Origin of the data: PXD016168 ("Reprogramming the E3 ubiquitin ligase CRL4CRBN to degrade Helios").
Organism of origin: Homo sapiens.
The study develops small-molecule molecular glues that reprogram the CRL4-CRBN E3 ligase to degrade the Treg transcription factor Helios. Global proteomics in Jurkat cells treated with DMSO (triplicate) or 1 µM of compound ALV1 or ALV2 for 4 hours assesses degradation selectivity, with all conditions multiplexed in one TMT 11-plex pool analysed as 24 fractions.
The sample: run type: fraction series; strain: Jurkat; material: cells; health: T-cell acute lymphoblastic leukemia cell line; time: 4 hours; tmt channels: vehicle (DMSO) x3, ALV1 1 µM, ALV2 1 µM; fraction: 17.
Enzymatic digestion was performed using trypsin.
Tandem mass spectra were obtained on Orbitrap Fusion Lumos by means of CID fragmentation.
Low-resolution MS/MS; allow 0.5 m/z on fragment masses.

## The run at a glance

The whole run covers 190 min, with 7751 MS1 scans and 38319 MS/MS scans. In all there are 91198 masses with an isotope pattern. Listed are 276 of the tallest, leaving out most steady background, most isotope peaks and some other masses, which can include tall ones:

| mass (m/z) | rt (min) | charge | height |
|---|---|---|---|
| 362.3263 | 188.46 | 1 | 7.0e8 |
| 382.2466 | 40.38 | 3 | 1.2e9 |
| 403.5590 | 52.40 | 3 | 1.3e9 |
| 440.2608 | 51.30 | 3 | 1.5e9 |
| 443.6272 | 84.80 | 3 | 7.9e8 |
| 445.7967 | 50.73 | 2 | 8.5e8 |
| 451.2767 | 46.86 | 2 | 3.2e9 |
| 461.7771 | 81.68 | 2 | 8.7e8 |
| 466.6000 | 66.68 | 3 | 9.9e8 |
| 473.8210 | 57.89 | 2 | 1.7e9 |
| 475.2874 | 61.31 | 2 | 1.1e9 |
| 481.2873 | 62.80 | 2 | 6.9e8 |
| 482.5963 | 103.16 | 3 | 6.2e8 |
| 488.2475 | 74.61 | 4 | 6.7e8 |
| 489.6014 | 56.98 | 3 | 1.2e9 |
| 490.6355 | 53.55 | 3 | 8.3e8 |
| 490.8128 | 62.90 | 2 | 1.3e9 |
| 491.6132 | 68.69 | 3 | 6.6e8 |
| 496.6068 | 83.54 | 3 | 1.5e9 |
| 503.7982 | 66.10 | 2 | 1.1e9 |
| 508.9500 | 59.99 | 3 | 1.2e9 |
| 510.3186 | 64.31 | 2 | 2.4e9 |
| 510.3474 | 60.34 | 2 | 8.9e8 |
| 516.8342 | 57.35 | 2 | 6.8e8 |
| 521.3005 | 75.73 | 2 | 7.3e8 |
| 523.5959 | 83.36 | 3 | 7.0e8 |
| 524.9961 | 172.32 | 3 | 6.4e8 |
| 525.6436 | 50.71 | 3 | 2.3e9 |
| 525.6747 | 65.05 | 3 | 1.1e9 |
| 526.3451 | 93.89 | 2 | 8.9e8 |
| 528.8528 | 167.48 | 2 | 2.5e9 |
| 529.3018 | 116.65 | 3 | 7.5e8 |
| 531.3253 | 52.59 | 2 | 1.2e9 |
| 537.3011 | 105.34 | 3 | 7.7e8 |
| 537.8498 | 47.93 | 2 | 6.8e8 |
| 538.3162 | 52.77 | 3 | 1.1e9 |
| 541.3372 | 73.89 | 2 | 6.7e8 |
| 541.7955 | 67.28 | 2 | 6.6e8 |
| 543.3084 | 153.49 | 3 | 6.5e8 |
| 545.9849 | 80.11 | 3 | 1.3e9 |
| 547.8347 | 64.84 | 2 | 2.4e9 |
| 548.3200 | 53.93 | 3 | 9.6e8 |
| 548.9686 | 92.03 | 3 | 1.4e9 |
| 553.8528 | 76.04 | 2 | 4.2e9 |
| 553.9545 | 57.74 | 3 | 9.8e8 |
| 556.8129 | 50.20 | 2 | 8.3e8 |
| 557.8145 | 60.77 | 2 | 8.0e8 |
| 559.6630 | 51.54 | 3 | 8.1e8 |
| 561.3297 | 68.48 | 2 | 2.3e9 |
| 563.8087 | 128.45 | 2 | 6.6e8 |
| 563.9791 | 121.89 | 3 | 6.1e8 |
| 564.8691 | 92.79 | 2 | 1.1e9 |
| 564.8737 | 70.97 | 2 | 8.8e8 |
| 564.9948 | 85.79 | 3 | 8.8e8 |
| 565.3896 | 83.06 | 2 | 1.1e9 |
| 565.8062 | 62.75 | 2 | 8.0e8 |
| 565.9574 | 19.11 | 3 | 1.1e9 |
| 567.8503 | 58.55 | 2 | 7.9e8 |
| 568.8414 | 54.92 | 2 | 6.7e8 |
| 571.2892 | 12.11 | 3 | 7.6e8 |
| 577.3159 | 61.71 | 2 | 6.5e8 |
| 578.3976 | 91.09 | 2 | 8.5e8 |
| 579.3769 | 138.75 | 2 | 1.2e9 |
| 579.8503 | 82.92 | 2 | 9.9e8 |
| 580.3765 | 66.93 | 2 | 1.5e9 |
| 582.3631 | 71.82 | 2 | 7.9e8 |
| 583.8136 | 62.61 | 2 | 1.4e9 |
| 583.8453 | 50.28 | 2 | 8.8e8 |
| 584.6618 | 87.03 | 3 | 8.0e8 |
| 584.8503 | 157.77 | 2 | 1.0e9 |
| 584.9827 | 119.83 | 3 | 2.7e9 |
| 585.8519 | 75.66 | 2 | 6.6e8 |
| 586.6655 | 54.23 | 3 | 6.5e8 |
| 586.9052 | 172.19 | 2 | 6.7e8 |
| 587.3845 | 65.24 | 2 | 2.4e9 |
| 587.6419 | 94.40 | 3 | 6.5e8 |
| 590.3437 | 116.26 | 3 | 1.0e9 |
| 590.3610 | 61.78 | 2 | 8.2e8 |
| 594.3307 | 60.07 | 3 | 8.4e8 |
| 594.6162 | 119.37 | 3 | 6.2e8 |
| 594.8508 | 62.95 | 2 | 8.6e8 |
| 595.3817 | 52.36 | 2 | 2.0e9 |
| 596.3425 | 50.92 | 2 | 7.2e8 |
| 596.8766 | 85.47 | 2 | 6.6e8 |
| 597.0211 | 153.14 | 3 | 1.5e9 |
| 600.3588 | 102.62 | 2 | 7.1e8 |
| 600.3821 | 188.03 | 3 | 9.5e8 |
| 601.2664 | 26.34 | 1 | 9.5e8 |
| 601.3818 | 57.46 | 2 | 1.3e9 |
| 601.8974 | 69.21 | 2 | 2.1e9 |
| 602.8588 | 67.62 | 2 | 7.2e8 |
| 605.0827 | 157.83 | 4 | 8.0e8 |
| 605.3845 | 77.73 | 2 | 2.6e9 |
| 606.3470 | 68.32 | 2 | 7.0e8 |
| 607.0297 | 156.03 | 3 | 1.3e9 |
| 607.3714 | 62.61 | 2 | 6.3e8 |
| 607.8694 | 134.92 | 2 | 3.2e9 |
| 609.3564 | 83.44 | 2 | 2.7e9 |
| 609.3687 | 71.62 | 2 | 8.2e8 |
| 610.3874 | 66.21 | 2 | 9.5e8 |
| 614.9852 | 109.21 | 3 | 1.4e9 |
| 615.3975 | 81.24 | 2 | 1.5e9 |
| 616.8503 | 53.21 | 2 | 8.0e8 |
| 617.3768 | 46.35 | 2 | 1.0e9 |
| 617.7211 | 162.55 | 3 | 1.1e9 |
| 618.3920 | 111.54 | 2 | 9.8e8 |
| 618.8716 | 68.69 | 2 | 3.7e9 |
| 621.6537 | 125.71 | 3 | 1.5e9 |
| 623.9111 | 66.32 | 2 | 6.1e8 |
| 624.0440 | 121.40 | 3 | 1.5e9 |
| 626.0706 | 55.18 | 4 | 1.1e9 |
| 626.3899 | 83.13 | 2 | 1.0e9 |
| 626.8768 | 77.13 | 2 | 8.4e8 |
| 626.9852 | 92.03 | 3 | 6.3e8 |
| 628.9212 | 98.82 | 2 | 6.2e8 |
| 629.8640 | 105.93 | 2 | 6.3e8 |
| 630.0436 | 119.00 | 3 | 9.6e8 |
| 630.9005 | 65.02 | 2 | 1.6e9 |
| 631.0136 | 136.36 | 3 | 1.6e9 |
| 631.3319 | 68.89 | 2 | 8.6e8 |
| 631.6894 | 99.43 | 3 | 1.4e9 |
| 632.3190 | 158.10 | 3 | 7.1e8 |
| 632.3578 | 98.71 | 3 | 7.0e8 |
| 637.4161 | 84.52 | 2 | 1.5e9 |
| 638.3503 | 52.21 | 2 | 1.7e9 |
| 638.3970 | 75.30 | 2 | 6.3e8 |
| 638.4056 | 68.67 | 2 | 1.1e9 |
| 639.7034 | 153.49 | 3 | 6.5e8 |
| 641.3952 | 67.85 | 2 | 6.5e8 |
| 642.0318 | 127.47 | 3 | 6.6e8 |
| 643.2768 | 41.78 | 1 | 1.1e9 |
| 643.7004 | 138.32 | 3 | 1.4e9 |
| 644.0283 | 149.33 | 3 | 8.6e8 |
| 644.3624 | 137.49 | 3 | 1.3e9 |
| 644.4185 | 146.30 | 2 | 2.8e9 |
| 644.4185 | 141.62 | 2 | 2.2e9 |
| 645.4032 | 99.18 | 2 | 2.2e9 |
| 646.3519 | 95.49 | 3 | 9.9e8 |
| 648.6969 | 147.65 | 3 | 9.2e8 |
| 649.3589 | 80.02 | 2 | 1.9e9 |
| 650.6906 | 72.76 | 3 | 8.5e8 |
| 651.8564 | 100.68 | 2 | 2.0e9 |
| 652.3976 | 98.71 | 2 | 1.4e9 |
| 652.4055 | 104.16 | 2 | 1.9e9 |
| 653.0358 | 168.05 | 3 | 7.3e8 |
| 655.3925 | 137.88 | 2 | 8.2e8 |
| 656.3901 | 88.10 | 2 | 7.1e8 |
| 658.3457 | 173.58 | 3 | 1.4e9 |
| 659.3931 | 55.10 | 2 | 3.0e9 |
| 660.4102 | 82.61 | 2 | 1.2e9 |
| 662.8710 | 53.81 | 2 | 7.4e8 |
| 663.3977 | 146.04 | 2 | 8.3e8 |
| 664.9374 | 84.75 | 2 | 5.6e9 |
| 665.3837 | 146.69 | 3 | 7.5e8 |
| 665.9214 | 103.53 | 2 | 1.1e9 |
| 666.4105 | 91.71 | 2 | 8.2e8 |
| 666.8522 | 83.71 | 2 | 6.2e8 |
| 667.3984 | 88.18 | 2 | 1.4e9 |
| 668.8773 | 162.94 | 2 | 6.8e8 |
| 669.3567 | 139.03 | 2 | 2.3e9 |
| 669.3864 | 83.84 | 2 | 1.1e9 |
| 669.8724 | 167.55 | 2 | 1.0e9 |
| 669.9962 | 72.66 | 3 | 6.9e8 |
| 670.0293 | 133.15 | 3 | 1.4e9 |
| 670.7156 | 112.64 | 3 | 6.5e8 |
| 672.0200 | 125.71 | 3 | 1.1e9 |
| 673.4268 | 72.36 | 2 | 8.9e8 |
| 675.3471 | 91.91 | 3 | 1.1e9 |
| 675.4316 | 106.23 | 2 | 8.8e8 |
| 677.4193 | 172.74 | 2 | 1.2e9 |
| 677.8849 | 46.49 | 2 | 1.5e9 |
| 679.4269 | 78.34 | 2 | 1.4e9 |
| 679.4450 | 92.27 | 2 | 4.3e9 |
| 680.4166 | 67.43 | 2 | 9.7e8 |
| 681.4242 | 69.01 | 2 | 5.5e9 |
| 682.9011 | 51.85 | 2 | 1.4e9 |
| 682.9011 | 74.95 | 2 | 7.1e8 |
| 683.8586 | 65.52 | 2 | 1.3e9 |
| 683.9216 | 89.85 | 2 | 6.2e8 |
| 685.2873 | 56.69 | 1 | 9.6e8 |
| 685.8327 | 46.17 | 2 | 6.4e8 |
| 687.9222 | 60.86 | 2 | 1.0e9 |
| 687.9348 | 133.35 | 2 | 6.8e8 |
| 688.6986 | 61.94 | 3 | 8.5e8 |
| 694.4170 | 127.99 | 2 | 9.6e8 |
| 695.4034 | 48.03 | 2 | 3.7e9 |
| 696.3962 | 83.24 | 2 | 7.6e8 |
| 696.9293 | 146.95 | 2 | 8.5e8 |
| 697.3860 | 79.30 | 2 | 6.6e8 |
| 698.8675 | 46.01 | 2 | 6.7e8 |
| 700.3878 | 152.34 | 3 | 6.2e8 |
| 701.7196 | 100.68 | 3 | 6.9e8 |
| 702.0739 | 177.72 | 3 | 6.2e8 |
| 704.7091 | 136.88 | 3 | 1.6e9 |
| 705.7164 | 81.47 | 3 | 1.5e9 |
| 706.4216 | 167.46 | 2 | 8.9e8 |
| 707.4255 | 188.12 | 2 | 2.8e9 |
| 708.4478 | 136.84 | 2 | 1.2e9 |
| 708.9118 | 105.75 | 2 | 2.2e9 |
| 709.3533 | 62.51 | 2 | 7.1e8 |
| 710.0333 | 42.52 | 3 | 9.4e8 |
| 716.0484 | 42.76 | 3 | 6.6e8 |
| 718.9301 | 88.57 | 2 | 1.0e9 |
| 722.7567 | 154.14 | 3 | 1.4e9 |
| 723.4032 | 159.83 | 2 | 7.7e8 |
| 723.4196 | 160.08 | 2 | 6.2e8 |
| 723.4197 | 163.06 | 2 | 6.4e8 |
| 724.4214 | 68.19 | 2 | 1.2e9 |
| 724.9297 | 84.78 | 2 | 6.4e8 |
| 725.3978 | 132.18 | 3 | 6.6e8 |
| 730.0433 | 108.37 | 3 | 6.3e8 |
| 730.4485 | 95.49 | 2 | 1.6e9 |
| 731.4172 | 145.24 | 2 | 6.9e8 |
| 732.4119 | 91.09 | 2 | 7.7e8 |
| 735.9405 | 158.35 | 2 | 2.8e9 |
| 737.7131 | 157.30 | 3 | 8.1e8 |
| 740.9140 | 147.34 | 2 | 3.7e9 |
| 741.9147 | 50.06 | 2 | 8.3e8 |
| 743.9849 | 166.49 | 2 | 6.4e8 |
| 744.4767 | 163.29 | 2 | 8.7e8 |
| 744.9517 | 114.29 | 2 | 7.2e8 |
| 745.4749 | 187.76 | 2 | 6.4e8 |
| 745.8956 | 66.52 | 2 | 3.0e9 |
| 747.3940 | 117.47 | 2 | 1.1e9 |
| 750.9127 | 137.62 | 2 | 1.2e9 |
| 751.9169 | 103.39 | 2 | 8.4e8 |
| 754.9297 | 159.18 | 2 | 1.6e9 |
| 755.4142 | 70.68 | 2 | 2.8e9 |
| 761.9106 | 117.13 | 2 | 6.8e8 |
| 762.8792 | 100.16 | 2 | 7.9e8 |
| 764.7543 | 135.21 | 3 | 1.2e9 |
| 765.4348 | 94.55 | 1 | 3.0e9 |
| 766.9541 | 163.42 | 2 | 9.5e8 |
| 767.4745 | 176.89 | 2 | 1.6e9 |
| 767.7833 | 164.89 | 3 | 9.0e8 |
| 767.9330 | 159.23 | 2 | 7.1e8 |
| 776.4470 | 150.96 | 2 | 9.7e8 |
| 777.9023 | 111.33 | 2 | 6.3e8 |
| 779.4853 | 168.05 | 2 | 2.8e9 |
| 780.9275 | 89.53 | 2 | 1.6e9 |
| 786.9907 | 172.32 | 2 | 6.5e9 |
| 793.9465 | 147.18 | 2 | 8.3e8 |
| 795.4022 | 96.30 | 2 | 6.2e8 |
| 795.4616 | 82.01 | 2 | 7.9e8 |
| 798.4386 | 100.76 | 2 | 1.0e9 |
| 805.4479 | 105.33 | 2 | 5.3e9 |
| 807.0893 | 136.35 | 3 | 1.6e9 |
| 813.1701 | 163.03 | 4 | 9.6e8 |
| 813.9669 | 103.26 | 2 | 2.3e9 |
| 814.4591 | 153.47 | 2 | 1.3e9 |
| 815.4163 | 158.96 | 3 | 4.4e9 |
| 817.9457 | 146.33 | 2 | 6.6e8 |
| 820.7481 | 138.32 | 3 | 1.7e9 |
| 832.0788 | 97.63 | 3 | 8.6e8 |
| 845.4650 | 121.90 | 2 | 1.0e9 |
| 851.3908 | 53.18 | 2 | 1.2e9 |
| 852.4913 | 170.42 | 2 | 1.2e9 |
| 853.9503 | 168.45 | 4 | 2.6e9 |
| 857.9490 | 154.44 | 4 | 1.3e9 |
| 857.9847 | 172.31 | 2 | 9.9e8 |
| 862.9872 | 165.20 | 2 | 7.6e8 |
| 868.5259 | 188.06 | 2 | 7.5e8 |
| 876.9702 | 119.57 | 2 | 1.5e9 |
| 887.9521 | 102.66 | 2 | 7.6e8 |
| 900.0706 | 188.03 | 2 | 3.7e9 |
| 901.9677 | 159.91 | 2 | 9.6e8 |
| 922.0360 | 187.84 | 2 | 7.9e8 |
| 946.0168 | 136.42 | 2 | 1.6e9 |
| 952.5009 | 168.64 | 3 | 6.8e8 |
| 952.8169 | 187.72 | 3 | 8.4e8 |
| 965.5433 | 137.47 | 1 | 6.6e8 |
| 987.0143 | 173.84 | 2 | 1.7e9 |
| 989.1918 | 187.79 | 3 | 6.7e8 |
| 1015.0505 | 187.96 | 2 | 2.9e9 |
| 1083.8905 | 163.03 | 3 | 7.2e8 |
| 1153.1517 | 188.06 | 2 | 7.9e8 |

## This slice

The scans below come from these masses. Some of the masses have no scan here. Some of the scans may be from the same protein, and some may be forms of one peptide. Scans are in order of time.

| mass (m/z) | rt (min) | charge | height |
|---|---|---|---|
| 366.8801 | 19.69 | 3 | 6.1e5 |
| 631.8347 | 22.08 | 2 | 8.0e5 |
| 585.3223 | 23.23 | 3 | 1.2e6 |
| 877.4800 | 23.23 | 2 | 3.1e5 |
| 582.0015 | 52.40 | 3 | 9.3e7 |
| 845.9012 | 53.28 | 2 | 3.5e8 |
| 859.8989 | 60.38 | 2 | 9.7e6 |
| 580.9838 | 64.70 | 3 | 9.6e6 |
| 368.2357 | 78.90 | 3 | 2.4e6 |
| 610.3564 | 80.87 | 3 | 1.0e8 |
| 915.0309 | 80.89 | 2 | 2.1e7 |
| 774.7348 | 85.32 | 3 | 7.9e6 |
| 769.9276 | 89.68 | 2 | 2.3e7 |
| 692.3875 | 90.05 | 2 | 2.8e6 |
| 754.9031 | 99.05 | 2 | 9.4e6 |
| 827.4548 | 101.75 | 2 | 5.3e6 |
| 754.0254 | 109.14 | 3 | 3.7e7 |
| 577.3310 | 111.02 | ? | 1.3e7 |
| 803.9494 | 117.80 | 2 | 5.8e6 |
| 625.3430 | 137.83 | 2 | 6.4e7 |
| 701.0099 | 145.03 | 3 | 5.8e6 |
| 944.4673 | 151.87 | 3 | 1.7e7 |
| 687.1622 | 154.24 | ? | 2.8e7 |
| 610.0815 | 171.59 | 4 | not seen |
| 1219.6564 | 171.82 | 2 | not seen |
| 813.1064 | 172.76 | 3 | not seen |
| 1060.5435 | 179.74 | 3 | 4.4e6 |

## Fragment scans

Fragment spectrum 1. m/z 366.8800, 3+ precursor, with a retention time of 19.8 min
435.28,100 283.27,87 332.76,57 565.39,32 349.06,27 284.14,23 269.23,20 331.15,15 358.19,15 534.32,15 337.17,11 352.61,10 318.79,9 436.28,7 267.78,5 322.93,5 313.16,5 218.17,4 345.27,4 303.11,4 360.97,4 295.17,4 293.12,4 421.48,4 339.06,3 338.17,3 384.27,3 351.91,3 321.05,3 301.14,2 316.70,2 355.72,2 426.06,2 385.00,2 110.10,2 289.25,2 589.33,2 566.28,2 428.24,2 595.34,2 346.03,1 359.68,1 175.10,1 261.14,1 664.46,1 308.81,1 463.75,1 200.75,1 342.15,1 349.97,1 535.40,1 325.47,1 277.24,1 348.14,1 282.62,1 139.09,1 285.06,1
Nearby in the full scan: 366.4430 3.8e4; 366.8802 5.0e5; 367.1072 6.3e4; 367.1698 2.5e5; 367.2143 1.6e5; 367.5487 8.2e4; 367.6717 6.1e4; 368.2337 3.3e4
Fragment annotation:
y3	435.28
b3^2	283.27
b4^2	332.76
b3	565.39
b1	331.15
y4	534.32
y3 13C	436.28
y4^2	267.78
y3^2	218.17
b3 13C	566.28
y4 13C	535.40
Top candidate: [TMT6plex]-TPHVPYR (0.99)

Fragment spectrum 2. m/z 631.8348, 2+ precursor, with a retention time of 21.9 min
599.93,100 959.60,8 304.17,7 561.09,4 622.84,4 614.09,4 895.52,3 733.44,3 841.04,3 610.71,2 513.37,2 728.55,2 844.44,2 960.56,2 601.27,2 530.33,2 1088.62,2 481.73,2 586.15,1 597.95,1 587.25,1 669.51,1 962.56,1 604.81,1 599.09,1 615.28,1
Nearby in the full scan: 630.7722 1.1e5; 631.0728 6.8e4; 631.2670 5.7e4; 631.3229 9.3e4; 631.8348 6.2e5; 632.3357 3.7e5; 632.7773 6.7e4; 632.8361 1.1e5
Fragment annotation:
b7	959.60
y2	304.17
parent-H2O^2	622.84
b5	733.44
b7 13C	960.56
b8	1088.62
Top candidate: [TMT6plex]-ASM[Oxidation]VVPEER (0.90)

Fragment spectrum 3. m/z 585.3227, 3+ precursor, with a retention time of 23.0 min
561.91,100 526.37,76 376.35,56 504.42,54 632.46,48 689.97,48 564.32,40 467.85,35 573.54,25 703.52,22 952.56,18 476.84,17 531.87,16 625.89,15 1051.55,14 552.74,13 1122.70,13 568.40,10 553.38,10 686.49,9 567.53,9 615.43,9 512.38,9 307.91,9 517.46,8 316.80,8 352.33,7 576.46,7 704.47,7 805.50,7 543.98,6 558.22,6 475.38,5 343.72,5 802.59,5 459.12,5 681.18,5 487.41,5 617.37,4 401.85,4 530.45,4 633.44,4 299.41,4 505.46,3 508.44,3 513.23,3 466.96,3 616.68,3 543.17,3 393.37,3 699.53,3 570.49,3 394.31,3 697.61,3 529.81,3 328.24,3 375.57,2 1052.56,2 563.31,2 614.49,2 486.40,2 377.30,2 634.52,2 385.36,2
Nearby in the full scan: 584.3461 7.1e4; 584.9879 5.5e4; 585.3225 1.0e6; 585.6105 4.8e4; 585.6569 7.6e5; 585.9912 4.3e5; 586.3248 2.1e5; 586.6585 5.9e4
Fragment annotation:
b9^2	561.91
y1	376.35
y2	504.42
y3	632.46
b11^2	689.97
b7-H2O^2	467.85
y4	703.52
b7	952.56
b7^2	476.84
b10^2	625.89
b8	1051.55
b9	1122.70
b5-H2O or y4-NH3	686.49
y3-NH3	615.43
b3-H2O	512.38
b8-H2O^2 or y7-NH3^2	517.46
y3^2	316.80
y4^2	352.33
b6	805.50
y6^2	475.38
y5	802.59
y2-NH3	487.41
y5^2	401.85
b3	530.45
y3 13C	633.44
y2 13C	505.46
b3-H2O 13C	513.23
b8 13C	1052.56
y3-H2O	614.49
y2-H2O	486.40
y1 13C	377.30
Top candidate: [TMT6plex]-SVNSSTM[Oxidation]VAQQK[TMT6plex] (0.99)

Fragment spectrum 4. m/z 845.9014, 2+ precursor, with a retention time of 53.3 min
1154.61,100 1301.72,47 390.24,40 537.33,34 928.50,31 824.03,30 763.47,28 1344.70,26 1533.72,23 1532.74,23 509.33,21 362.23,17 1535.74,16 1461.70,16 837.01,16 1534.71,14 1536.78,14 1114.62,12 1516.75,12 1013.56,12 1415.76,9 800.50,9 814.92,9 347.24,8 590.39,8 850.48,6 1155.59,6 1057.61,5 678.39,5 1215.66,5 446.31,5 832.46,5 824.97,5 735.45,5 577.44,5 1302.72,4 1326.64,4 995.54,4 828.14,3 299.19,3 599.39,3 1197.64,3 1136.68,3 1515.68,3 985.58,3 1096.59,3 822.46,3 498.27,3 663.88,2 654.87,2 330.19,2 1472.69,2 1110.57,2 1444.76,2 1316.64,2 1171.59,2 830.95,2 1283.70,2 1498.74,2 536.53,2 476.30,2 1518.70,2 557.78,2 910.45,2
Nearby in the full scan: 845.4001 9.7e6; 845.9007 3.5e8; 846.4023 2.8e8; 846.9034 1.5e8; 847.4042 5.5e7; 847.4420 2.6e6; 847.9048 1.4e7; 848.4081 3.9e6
Fragment annotation:
y10	1154.61
y11	1301.72
b1	390.24
b2	537.33
y8	928.50
b4	763.47
b9	1344.70
a2	509.33
a1	362.23
parent-H2O^2	837.01
b7	1114.62
b11	1516.75
b6	1013.56
b10	1415.76
y3	347.24
b5	850.48
y10 13C	1155.59
y9	1057.61
y6	678.39
b8	1215.66
b5-H2O	832.46
a4	735.45
y5	577.44
y11 13C	1302.72
b9-H2O	1326.64
b6-H2O	995.54
b8-H2O	1197.64
y10-H2O	1136.68
a6	985.58
b7-H2O	1096.59
a5	822.46
y3-NH3	330.19
a9	1316.64
y11-H2O	1283.70
b11-H2O	1498.74
y4	476.30
y8-H2O	910.45
Top candidate: [TMT6plex]-C[Carbamidomethyl]FPESYTTEATR (0.99)

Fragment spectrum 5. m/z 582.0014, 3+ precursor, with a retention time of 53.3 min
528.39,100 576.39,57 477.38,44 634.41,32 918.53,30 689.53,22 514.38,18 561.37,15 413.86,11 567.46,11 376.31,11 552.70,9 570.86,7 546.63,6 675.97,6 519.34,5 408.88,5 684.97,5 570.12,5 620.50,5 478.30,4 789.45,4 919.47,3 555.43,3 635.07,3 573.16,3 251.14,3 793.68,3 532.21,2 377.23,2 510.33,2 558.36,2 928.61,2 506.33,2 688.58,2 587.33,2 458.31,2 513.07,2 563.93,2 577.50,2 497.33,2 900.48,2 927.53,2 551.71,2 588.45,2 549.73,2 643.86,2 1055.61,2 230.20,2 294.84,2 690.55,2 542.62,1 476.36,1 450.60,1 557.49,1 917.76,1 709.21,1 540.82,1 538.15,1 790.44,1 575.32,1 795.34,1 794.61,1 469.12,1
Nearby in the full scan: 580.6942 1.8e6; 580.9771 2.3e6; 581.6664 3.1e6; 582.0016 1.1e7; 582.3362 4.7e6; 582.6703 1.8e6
Fragment annotation:
b7^2	528.39
y3	576.39
y2	477.38
b9^2	634.41
b6	918.53
y4	689.53
y5^2	413.86
y1	376.31
b10-H2O^2	675.97
b7-H2O^2	519.34
b10^2	684.97
b5	789.45
b6 13C	919.47
y1 13C	377.23
y3-H2O	558.36
b3	587.33
y3 13C	577.50
y4 13C	690.55
b5 13C	790.44
Top candidate: [TMT6plex]-VEETTEHLVTK[TMT6plex] (0.99)

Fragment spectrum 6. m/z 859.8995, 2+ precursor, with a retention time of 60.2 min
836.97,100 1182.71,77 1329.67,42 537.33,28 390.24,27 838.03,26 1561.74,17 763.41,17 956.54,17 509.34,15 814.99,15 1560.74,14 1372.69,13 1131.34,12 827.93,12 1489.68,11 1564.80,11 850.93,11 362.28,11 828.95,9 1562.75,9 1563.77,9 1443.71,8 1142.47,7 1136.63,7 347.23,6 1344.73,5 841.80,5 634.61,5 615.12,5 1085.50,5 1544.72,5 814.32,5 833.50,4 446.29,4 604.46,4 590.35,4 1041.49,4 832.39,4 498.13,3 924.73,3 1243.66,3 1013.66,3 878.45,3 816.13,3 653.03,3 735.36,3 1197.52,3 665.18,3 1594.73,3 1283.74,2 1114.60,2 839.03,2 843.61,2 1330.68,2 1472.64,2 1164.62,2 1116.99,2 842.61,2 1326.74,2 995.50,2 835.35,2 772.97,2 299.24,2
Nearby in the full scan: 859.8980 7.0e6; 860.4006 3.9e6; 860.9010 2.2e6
Fragment annotation:
y10	1182.71
y11	1329.67
b2	537.33
b1	390.24
b4	763.41
y8	956.54
a2	509.34
b9	1372.69
parent-H2O^2	850.93
a1	362.28
b10	1443.71
b7	1142.47
y3	347.23
a9	1344.73
y9	1085.50
b11	1544.72
b5-H2O	832.39
b8	1243.66
b6	1013.66
a4	735.36
a7	1114.60
y11 13C	1330.68
y10-H2O	1164.62
b6-H2O	995.50
Top candidate: [TMT6plex]-C[Carbamidomethyl]FPESYT[Formyl]TEATR (0.35) / [TMT6plex]-C[Carbamidomethyl]FPES[Formyl]YTTEATR (0.30) / [TMT6plex]-C[Carbamidomethyl]FPESYTT[Formyl]EATR (0.20)
These differ only in where the modification sits.

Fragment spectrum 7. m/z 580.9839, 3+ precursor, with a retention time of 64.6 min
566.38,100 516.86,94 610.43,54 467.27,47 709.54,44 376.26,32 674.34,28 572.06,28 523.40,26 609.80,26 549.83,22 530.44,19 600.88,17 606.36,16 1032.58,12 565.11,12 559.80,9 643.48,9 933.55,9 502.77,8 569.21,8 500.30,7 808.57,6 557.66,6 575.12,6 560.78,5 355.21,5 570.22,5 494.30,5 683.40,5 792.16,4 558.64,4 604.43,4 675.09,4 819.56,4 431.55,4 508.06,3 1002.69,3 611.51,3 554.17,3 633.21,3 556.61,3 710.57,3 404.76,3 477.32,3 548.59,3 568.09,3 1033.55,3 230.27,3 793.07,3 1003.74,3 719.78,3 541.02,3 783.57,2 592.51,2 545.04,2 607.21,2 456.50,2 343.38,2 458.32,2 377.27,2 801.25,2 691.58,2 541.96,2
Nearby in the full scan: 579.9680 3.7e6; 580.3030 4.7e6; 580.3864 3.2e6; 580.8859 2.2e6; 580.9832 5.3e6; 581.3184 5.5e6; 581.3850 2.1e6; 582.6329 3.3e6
Fragment annotation:
b8^2	566.38
b7^2	516.86
y3	610.43
b6^2	467.27
y4	709.54
y1	376.26
b10-H2O^2	674.34
y2	523.40
b9^2	609.80
b9-H2O^2	600.88
b7	1032.58
b6	933.55
y5	808.57
y3 13C	611.51
y4 13C	710.57
b7 13C	1033.55
y1 13C	377.27
Top candidate: [TMT6plex]-ENM[Oxidation]QNAVVSFK[TMT6plex] (0.99)

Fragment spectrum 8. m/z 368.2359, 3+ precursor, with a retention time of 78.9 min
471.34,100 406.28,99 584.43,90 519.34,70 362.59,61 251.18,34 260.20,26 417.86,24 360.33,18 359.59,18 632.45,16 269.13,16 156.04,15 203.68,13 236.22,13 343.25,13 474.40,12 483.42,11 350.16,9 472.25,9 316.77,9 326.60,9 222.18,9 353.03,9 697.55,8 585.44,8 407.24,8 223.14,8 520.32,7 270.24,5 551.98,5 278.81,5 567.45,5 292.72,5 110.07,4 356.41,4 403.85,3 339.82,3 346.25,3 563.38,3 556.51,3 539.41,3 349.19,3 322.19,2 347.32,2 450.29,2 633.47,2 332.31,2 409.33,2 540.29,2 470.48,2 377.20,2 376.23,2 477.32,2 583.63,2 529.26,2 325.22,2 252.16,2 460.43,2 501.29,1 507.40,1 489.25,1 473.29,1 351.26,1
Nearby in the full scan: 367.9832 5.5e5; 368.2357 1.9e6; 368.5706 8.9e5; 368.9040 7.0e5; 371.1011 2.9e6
Fragment annotation:
b2	471.34
y3	406.28
b3	584.43
y4	519.34
parent-H2O^3	362.59
y2-H2O	251.18
y4^2	260.20
b5^2	417.86
y5	632.45
y2	269.13
y1	156.04
y3^2	203.68
b2^2	236.22
b1	343.25
b6^2	474.40
b2 13C	472.25
y5^2	316.77
b4	697.55
b3 13C	585.44
y3 13C	407.24
y4 13C	520.32
b3-NH3	567.45
imm H	110.07
a3	556.51
b4^2	349.19
y5 13C	633.47
Top candidate: [TMT6plex]-LQILHIH (0.99)

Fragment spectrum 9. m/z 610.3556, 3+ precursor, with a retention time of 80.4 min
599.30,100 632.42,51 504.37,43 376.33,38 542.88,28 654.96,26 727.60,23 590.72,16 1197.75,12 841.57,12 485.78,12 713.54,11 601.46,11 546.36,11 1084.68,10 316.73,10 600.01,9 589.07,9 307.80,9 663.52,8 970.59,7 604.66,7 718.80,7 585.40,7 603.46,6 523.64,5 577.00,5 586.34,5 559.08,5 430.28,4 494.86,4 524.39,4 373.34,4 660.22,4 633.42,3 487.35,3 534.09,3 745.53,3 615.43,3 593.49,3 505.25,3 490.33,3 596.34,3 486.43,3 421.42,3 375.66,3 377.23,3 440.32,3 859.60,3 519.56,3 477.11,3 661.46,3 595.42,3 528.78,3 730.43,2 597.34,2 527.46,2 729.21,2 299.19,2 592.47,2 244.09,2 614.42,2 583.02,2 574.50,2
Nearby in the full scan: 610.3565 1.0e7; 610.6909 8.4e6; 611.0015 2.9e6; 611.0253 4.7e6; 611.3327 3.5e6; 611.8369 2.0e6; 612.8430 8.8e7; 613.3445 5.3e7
Fragment annotation:
b9^2	599.30
y3	632.42
y2	504.37
y1	376.33
b8^2	542.88
b11^2 or y4-H2O	727.60
b9	1197.75
b6	841.57
b7^2 or y6-H2O^2	485.78
b5	713.54
b8	1084.68
y3^2	316.73
b4^2 or y3-H2O^2	307.80
b10^2	663.52
b7	970.59
y7^2	559.08
y5^2	430.28
y6^2	494.86
y4^2	373.34
y3 13C	633.42
y2-NH3	487.35
y4	745.53
y3-NH3	615.43
y2 13C	505.25
y1 13C	377.23
b2	440.32
y5	859.60
b3	527.46
a1	299.19
Top candidate: [TMT6plex]-PLSSVQENIQQK[TMT6plex] (0.99)

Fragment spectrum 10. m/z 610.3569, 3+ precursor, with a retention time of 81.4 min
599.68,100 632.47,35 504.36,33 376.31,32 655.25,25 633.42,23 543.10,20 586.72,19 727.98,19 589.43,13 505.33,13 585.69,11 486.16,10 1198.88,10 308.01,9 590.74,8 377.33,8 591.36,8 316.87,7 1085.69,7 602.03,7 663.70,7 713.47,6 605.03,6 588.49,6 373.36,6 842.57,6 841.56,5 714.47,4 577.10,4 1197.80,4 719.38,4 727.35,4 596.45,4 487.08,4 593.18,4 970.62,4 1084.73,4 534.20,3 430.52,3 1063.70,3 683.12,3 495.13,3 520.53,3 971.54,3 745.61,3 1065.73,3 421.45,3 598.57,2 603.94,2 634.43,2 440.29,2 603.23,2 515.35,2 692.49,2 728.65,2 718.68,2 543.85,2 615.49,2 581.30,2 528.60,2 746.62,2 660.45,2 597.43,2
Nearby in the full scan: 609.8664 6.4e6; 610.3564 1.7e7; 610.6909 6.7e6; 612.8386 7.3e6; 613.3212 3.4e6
Same precursor as scan 9. The peaks in common include scan 9's b5, b8, b8^2, b9^2, y1, y2, y3 and y4.
Fragment annotation:
b9^2	599.68
y3	632.47
y2	504.36
y1	376.31
b8^2	543.10
y2 13C	505.33
b4^2 or y3-H2O^2	308.01
y1 13C	377.33
b5	713.47
b4-H2O	596.45
b8	1084.73
y4	745.61
b2	440.29
Top candidate: [TMT6plex]-PLSSVQENIQQK[TMT6plex] (0.99)

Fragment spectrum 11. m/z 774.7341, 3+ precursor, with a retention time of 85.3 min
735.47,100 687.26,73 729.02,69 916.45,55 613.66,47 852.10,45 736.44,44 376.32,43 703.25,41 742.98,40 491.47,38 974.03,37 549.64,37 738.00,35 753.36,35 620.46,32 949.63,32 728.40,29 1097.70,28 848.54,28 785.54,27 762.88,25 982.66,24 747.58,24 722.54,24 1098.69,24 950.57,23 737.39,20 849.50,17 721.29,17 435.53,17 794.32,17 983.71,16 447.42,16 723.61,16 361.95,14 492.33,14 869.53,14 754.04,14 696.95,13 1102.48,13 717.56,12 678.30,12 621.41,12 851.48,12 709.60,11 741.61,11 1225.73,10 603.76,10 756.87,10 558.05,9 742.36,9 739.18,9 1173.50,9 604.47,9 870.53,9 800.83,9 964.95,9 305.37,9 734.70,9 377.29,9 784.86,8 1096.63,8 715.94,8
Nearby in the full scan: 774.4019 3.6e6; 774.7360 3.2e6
Fragment annotation:
y4	735.47
b9^2	687.26
b10-H2O^2	729.02
b13^2	916.45
b12^2	852.10
y4 13C	736.44
y1	376.32
y2	491.47
b14^2	974.03
b10^2	738.00
y3	620.46
y6	949.63
y5	848.54
b11-H2O^2	785.54
y6 13C	950.57
y5 13C	849.50
y3 13C	621.41
y1 13C	377.29
y7	1096.63
Top candidate: [TMT6plex]-QHN[Deamidated]IFLDQM[Oxidation]TIDEDK[TMT6plex] (0.45) / [TMT6plex]-Q[Deamidated]HNIFLDQM[Oxidation]TIDEDK[TMT6plex] (0.25) / [TMT6plex]-QHNIFLDQM[Oxidation]TIDEDK[TMT6plex] isolated at M+1 (0.20)
The 1 Da shift has two readings: isotope or deamidation.

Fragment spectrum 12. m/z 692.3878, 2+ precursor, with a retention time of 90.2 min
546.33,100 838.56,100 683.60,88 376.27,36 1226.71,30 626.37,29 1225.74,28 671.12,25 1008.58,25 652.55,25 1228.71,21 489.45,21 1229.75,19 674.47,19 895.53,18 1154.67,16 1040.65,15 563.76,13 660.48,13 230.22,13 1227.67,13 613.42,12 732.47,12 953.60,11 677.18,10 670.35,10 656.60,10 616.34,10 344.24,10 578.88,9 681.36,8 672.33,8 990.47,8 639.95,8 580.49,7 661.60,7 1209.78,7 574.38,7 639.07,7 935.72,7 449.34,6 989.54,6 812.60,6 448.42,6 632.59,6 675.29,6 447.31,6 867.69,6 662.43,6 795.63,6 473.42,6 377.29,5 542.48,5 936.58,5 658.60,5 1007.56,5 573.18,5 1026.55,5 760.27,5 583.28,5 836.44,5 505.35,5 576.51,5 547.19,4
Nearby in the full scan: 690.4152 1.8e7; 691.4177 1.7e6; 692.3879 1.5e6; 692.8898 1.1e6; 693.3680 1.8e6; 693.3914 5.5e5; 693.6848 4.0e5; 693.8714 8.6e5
Fragment annotation:
b3	546.33
y4	838.56
parent-H2O^2	683.60
y1	376.27
b6	1008.58
y3	652.55
y2	489.45
b5	895.53
y6	1040.65
b4	732.47
y5	953.60
b1	344.24
b6-H2O	990.47
y5-H2O	935.72
y1 13C	377.29
b3 13C	547.19
Top candidate: [TMT6plex]-NSDWYLK[TMT6plex] (0.99)

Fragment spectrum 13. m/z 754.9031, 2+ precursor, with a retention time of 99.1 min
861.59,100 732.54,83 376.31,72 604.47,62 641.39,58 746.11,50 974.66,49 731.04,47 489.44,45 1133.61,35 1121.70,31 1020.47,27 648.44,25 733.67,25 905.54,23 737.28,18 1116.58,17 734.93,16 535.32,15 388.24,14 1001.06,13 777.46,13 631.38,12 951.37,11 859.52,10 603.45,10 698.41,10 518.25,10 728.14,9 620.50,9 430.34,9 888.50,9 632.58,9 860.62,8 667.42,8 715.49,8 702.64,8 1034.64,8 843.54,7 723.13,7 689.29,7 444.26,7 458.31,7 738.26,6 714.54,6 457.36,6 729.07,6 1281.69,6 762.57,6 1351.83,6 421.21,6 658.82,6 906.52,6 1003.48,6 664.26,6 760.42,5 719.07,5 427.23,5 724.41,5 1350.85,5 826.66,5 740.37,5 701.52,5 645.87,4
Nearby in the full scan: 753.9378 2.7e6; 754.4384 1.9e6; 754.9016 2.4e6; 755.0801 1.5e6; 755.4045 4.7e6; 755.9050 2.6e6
Fragment annotation:
y5	861.59
y4	732.54
y1	376.31
y3	604.47
y8^2	641.39
parent-H2O^2	746.11
y6	974.66
y2	489.44
b9	1133.61
y7	1121.70
b8	1020.47
b5	648.44
y4 13C	733.67
b7	905.54
b9-NH3	1116.58
b4	535.32
b3	388.24
b6	777.46
b5-NH3	631.38
y9^2	698.41
b4-NH3	518.25
b7-NH3	888.50
y4-NH3	715.49
y5-H2O	843.54
y4-H2O	714.54
y8	1281.69
b7 13C	906.52
b8-NH3	1003.48
b6-NH3	760.42
Top candidate: LNC[Carbamidomethyl]FLEQDLK[TMT6plex] (0.99)

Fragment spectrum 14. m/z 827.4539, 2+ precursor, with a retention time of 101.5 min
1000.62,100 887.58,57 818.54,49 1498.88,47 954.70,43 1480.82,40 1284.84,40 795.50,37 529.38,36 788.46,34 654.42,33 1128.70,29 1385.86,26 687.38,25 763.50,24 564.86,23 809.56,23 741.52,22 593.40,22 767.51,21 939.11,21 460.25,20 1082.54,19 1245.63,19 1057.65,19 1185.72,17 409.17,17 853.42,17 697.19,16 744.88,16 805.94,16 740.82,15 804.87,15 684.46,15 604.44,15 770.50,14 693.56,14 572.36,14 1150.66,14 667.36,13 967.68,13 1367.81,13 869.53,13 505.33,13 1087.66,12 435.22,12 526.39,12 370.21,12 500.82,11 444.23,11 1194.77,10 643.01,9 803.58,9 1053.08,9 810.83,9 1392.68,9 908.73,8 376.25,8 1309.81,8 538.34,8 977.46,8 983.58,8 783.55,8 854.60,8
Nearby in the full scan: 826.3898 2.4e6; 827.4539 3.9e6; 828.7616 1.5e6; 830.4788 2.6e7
Fragment annotation:
b7	1000.62
b6	887.58
parent-H2O^2	818.54
b13	1498.88
b13-H2O	1480.82
b11	1284.84
b5	788.46
y7	654.42
b9	1128.70
b12	1385.86
b4	687.38
y8	767.51
b2	460.25
b8	1057.65
b10	1185.72
b5-H2O	770.50
y10	967.68
b12-H2O	1367.81
b6-H2O	869.53
y5	526.39
y3	370.21
y12	1194.77
y13	1309.81
b7-NH3	983.58
Top candidate: [TMT6plex]-DDQVTVIGAGVTLH (0.99)

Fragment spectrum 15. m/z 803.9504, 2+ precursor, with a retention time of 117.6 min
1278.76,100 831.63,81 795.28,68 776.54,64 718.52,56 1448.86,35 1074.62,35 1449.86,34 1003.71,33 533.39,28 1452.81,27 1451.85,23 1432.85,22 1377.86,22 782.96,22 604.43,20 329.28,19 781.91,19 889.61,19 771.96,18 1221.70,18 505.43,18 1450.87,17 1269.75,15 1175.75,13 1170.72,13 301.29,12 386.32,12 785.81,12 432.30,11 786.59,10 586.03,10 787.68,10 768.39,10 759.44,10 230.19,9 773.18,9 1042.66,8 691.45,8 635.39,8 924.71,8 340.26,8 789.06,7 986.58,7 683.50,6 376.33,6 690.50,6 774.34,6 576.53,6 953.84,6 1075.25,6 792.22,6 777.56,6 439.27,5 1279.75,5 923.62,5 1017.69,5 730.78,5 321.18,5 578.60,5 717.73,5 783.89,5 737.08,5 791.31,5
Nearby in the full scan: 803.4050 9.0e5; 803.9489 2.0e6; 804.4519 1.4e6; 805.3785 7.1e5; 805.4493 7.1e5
Fragment annotation:
y11	1278.76
b6	831.63
parent-H2O^2	795.28
y6	776.54
b5	718.52
y9	1074.62
y8	1003.71
b3	533.39
b11	1432.85
b4	604.43
b1	329.28
y7	889.61
y10	1221.70
a3	505.43
b10	1269.75
b9	1170.72
a1	301.29
b2	386.32
y6-NH3	759.44
b8	1042.66
y8-NH3	986.58
a5	690.50
a4	576.53
y6 13C	777.56
y11 13C	1279.75
y2-NH3	321.18
Top candidate: [TMT6plex]-VGFANLPNQVYR (0.99)

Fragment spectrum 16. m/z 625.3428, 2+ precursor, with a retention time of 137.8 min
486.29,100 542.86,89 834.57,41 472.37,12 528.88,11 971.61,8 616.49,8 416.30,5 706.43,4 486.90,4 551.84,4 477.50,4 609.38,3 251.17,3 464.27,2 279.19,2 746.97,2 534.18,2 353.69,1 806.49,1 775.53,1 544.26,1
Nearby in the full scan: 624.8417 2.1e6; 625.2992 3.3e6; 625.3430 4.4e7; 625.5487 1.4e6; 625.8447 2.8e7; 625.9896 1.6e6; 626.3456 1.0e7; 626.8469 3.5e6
Fragment annotation:
b6^2	486.29
b7^2	542.86
b5	834.57
b2	472.37
b6	971.61
parent-H2O^2	616.49
y3	416.30
b4	706.43
y2	279.19
Top candidate: [TMT6plex]-LEAYQHLF (0.99)

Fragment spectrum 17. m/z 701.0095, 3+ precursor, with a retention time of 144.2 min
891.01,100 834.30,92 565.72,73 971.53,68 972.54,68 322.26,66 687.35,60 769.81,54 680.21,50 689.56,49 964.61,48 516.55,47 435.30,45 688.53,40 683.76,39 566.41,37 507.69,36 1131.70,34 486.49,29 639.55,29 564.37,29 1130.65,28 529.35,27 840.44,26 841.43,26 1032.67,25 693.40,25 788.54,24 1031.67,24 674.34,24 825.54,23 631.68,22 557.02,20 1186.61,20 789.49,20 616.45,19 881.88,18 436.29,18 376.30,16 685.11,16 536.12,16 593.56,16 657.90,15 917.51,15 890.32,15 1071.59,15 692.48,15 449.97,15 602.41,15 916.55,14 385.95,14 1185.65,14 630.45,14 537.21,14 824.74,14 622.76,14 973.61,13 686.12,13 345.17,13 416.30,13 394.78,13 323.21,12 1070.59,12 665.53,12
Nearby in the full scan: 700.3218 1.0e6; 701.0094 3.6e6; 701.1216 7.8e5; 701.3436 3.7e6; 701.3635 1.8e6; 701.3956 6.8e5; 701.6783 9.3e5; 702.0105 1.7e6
Fragment annotation:
b13^2	834.30
b9^2	565.72
y7	971.53
y2	322.26
b5	687.35
b12^2	769.81
b8^2	516.55
y3	435.30
y7^2	486.49
y4	564.37
b9	1130.65
b3	529.35
y6	840.44
y5	693.40
b6	788.54
b8	1031.67
b10^2	631.68
b9-H2O^2	557.02
b4	616.45
y3 13C	436.29
y8^2	536.12
y9^2	593.56
b7	916.55
y9	1185.65
b2	416.30
y8	1070.59
Top candidate: [TMT6plex]-GEISATQDVMM[Oxidation]EEIFR (0.70) / [TMT6plex]-GEISATQDVM[Oxidation]MEEIFR (0.25)
These differ only in where the modification sits.

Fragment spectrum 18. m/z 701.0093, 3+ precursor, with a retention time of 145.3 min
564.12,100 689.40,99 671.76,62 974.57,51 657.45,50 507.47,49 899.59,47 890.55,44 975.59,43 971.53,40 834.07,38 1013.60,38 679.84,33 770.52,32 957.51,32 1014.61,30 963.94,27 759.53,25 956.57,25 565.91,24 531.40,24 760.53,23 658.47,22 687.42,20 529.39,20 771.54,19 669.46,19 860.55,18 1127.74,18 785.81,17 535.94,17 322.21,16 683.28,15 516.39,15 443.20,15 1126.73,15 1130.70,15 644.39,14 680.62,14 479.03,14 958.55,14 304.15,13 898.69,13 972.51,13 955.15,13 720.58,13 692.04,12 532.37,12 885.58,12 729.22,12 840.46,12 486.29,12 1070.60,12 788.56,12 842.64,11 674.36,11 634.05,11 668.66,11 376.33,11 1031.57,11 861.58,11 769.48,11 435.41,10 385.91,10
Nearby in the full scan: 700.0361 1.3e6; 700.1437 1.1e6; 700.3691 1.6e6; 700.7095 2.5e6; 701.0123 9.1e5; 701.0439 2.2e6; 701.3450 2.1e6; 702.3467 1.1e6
Fragment annotation:
y4	564.12
y10^2	657.45
b8-H2O^2	507.47
b14^2	890.55
y7	971.53
b13^2	834.07
b6-H2O	770.52
b15^2	963.94
b9^2	565.91
b5	687.42
b3	529.39
b6-H2O 13C	771.54
b5-H2O	669.46
y8^2	535.94
y2	322.21
b8^2	516.39
b9	1130.70
y2-H2O	304.15
y7 13C	972.51
b15-H2O^2	955.15
y6	840.46
y7^2	486.29
y8	1070.60
b6	788.56
b8	1031.57
b12^2	769.48
y3	435.41
Top candidate: [TMT6plex]-GEISATQDVMM[Oxidation]EEIFR (0.90) / [TMT6plex]-GEISATQDVM[Oxidation]MEEIFR (0.10)
These differ only in where the modification sits.

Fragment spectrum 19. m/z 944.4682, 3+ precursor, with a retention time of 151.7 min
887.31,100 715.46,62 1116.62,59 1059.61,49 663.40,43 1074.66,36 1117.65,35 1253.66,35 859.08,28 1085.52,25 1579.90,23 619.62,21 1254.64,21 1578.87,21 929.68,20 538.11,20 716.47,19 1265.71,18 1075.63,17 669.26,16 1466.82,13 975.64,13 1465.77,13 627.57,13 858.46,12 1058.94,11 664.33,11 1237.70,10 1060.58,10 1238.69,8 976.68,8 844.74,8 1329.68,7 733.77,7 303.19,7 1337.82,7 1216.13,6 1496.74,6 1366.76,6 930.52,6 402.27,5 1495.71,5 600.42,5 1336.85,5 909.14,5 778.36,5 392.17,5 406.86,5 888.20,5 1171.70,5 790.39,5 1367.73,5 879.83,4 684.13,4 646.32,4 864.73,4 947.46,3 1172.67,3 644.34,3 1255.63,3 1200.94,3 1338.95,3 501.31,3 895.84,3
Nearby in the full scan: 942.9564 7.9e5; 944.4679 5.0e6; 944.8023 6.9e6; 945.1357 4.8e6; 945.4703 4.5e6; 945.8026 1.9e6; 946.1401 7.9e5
Fragment annotation:
b14^2	887.31
b5	715.46
y10	1116.62
y9	1059.61
y5	663.40
b8	1074.66
y10 13C	1117.65
y11	1253.66
b18^2	1085.52
b12 13C	1579.90
b9^2 or y16^3	619.62
y11 13C	1254.64
b12	1578.87
b8^2	538.11
b5 13C	716.47
b8 13C	1075.63
b11 13C	1466.82
b7	975.64
b11	1465.77
y11^2	627.57
b13^2	858.46
y18^2	1058.94
y5 13C	664.33
b9	1237.70
y9 13C	1060.58
b9 13C	1238.69
b7 13C	976.68
y2	303.19
y12	1366.76
b2	402.27
y13	1495.71
b4	600.42
b10	1336.85
y6	778.36
y12 13C	1367.73
y12^2	684.13
y5-NH3	646.32
b20^2	1200.94
b3	501.31
Top candidate: [TMT6plex]-GDVVDPYVYVEIHGIPADC[Carbamidomethyl]AEQR (0.99)

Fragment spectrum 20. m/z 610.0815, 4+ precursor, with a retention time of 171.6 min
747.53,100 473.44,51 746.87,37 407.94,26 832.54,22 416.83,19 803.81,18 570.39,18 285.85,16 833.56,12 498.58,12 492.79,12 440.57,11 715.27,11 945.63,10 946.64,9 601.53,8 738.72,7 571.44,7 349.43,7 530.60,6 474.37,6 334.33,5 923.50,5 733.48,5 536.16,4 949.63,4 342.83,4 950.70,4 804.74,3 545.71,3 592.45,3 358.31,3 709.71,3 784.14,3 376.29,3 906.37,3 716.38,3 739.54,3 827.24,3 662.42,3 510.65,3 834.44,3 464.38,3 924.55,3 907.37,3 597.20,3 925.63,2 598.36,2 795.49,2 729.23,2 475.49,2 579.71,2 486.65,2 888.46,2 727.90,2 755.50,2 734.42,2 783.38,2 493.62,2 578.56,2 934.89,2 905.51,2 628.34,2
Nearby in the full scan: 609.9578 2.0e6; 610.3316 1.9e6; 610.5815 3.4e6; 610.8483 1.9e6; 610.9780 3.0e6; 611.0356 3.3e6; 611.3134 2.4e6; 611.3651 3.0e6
Fragment annotation:
y2	473.44
y11^2	746.87
b6	832.54
b6^2	416.83
y12^2	803.81
y3	570.39
y3^2	285.85
b6 13C	833.56
b7	945.63
y3 13C	571.44
y2 13C	474.37
b5	733.48
y1-H2O	358.31
y1	376.29
b5 13C	734.42
Top candidate: [TMT6plex]-EVTSSVLPNDFFSTNPPK[TMT6plex] (0.90)

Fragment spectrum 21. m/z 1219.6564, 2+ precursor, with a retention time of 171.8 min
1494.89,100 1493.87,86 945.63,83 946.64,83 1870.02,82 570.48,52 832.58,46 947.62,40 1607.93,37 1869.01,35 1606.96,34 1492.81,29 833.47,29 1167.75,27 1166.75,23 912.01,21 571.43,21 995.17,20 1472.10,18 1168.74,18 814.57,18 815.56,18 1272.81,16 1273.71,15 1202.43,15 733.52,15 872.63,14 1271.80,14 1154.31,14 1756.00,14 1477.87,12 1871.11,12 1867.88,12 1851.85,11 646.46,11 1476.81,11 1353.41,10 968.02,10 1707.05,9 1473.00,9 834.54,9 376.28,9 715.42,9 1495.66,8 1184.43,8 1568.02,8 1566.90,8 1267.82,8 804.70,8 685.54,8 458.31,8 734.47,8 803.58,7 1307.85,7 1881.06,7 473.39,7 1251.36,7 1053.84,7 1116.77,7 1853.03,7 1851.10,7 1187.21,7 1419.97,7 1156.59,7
Fragment annotation:
b7	945.63
y3	570.48
b6	832.58
y11	1492.81
b6 13C	833.47
y8	1166.75
y3 13C	571.43
b6-H2O	814.57
b5	733.52
y6	872.63
b10	1271.80
b15	1867.88
b4	646.46
y1	376.28
b5-H2O	715.42
b2	458.31
b5 13C	734.47
y12^2	803.58
y2	473.39
b15-NH3	1851.10
b9	1156.59
Top candidate: [TMT6plex]-EVTSSVLPNDFFSTNPPK[TMT6plex] isolated at M+1 (0.55) / [TMT6plex]-EVTSSVLPN[Deamidated]DFFSTNPPK[TMT6plex] (0.30) / [TMT6plex]-EVTSSVLPNDFFSTN[Deamidated]PPK[TMT6plex] (0.10)
The 1 Da shift has two readings: isotope or deamidation.

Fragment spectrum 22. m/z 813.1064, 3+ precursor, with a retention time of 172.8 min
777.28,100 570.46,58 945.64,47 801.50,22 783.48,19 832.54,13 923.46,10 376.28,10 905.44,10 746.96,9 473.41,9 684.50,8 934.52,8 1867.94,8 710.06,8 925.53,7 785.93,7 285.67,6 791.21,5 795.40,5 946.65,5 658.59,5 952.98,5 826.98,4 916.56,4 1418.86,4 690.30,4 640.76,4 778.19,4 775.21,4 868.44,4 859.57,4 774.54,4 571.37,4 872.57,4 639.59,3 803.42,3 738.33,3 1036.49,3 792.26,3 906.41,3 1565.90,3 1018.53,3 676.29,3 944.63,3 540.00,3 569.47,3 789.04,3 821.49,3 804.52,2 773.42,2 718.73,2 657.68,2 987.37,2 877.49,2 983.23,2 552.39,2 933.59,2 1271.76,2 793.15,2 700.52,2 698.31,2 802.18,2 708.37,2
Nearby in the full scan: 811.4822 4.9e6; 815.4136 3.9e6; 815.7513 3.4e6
The same neutral mass as scan 20, in a different charge state. Recurring here: that scan's b6, b7, y1, y2, y3, y11^2 and y12^2.
Fragment annotation:
y3	570.46
b7	945.64
b12^2	783.48
b6	832.54
y1	376.28
y11^2	746.96
y2	473.41
y4	684.50
b15^2	934.52
b15	1867.94
b11^2	710.06
b15-H2O^2	925.53
b7 13C	946.65
b13^2	826.98
b11	1418.86
b12-H2O^2	774.54
y3 13C	571.37
y6	872.57
y12^2	803.42
b12	1565.90
b14^2	877.49
b16^2	983.23
y3-H2O	552.39
b10	1271.76
Top candidate: [TMT6plex]-EVTSSVLPNDFFSTNPPK[TMT6plex] (0.99)

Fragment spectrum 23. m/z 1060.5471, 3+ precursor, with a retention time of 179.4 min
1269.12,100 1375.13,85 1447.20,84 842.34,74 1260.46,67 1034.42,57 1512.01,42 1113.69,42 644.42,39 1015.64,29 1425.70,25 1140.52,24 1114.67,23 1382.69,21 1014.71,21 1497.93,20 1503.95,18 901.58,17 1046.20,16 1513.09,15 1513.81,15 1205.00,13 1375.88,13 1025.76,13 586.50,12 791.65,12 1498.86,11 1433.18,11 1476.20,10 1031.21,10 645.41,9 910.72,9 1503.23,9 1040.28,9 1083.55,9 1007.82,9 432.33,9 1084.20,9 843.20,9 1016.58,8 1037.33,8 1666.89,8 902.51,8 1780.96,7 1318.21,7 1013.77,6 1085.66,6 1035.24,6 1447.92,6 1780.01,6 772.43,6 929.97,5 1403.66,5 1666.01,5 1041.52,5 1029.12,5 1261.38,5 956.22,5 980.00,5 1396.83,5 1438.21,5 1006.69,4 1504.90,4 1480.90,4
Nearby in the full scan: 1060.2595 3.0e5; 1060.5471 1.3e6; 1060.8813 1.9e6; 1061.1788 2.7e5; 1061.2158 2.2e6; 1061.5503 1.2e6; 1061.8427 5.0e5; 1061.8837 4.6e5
Fragment annotation:
y21^2	1269.12
y23^2	1375.13
b23^2	1447.20
y13^2	842.34
y17^2	1034.42
b8	1113.69
b4	644.42
y8	1015.64
y24^2	1425.70
y19^2	1140.52
b8 13C	1114.67
b22^2	1382.69
b7	1014.71
b12	1497.93
b6	901.58
y20^2	1205.00
y9^2	586.50
b12 13C	1498.86
b24^2	1503.23
y18^2 or b17^2	1083.55
b2	432.33
y8 13C	1016.58
b6 13C	902.51
a8	1085.66
b5	772.43
b12-NH3	1480.90
Top candidate: [TMT6plex]-TTPDQELVPASEPVWERPWSVEEIR (0.99)

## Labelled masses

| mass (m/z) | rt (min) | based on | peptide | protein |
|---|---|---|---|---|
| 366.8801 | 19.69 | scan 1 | [TMT6plex]-TPHVPYR | KIF11 |
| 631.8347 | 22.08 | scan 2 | [TMT6plex]-ASM[Oxidation]VVPEER | ERCC4 |
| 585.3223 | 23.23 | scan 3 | [TMT6plex]-SVNSSTM[Oxidation]VAQQK[TMT6plex] | SEPTIN7 |
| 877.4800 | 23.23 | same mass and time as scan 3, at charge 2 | [TMT6plex]-SVNSSTM[Oxidation]VAQQK[TMT6plex] | SEPTIN7 |
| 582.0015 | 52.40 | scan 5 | [TMT6plex]-VEETTEHLVTK[TMT6plex] | KIF11 |
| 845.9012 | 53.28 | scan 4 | [TMT6plex]-C[Carbamidomethyl]FPESYTTEATR | BLMH |
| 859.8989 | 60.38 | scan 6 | [TMT6plex]-C[Carbamidomethyl]FPESYT[Formyl]TEATR (site uncertain) | BLMH |
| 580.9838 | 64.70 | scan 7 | [TMT6plex]-ENM[Oxidation]QNAVVSFK[TMT6plex] | PLCL2 |
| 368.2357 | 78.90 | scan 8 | [TMT6plex]-LQILHIH | NSF |
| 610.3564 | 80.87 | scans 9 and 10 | [TMT6plex]-PLSSVQENIQQK[TMT6plex] | KIF11 |
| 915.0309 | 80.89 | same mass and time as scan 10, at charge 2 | [TMT6plex]-PLSSVQENIQQK[TMT6plex] | KIF11 |
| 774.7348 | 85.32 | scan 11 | [TMT6plex]-QHN[Deamidated]IFLDQM[Oxidation]TIDEDK[TMT6plex] (uncertain) | KIF11 |
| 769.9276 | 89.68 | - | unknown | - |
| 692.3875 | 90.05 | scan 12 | [TMT6plex]-NSDWYLK[TMT6plex] | IQGAP1 |
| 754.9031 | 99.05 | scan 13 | LNC[Carbamidomethyl]FLEQDLK[TMT6plex] | KIF11 |
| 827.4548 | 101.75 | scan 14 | [TMT6plex]-DDQVTVIGAGVTLH | TKT |
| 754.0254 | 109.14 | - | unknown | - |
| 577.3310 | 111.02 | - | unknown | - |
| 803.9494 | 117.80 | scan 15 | [TMT6plex]-VGFANLPNQVYR | SEPTIN7 |
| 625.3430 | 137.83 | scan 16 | [TMT6plex]-LEAYQHLF | IQGAP1 (or a close relative) |
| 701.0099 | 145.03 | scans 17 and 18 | [TMT6plex]-GEISATQDVMM[Oxidation]EEIFR (site uncertain) | BLMH |
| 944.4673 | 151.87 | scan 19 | [TMT6plex]-GDVVDPYVYVEIHGIPADC[Carbamidomethyl]AEQR | PLCL2 |
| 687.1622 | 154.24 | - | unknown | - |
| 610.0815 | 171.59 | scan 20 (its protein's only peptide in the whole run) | [TMT6plex]-EVTSSVLPNDFFSTNPPK[TMT6plex] | ZNF830 (rests on one peptide) |
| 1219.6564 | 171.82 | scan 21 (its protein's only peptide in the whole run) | [TMT6plex]-EVTSSVLPNDFFSTNPPK[TMT6plex] isolated at M+1 (uncertain) | ZNF830 (rests on one peptide) |
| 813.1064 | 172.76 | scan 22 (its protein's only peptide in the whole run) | [TMT6plex]-EVTSSVLPNDFFSTNPPK[TMT6plex] | ZNF830 (rests on one peptide) |
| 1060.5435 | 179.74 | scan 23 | [TMT6plex]-TTPDQELVPASEPVWERPWSVEEIR | WASHC2C |

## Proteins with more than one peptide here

- Scans 1, 5, 9, 10, 11 and 13: 5 peptides of Kinesin-like protein KIF11 (KIF11, P52732). These scans cover residues 306-312, 746-757, 876-890, 909-918 and 1035-1045 of its 1056 residues.
- Scans 3 and 15: 2 peptides of Septin-7 (SEPTIN7, Q16181). These scans cover residues 14-25 and 31-42 of its 437 residues.
- Scans 4, 6, 17 and 18: 2 peptides of Bleomycin hydrolase (BLMH, Q13867). These scans cover residues 164-175 and 203-218 of its 455 residues.
- Scans 7 and 19: 2 peptides of Inactive phospholipase C-like protein 2 (PLCL2, Q9UPR0). These scans cover residues 776-798 and 935-945 of its 1127 residues.
- Scans 12 and 16: 2 peptides of Ras GTPase-activating-like protein IQGAP1 (IQGAP1, P46940). These scans cover residues 342-348 and 969-976 of its 1657 residues. 1 of the peptides could also come from a close relative.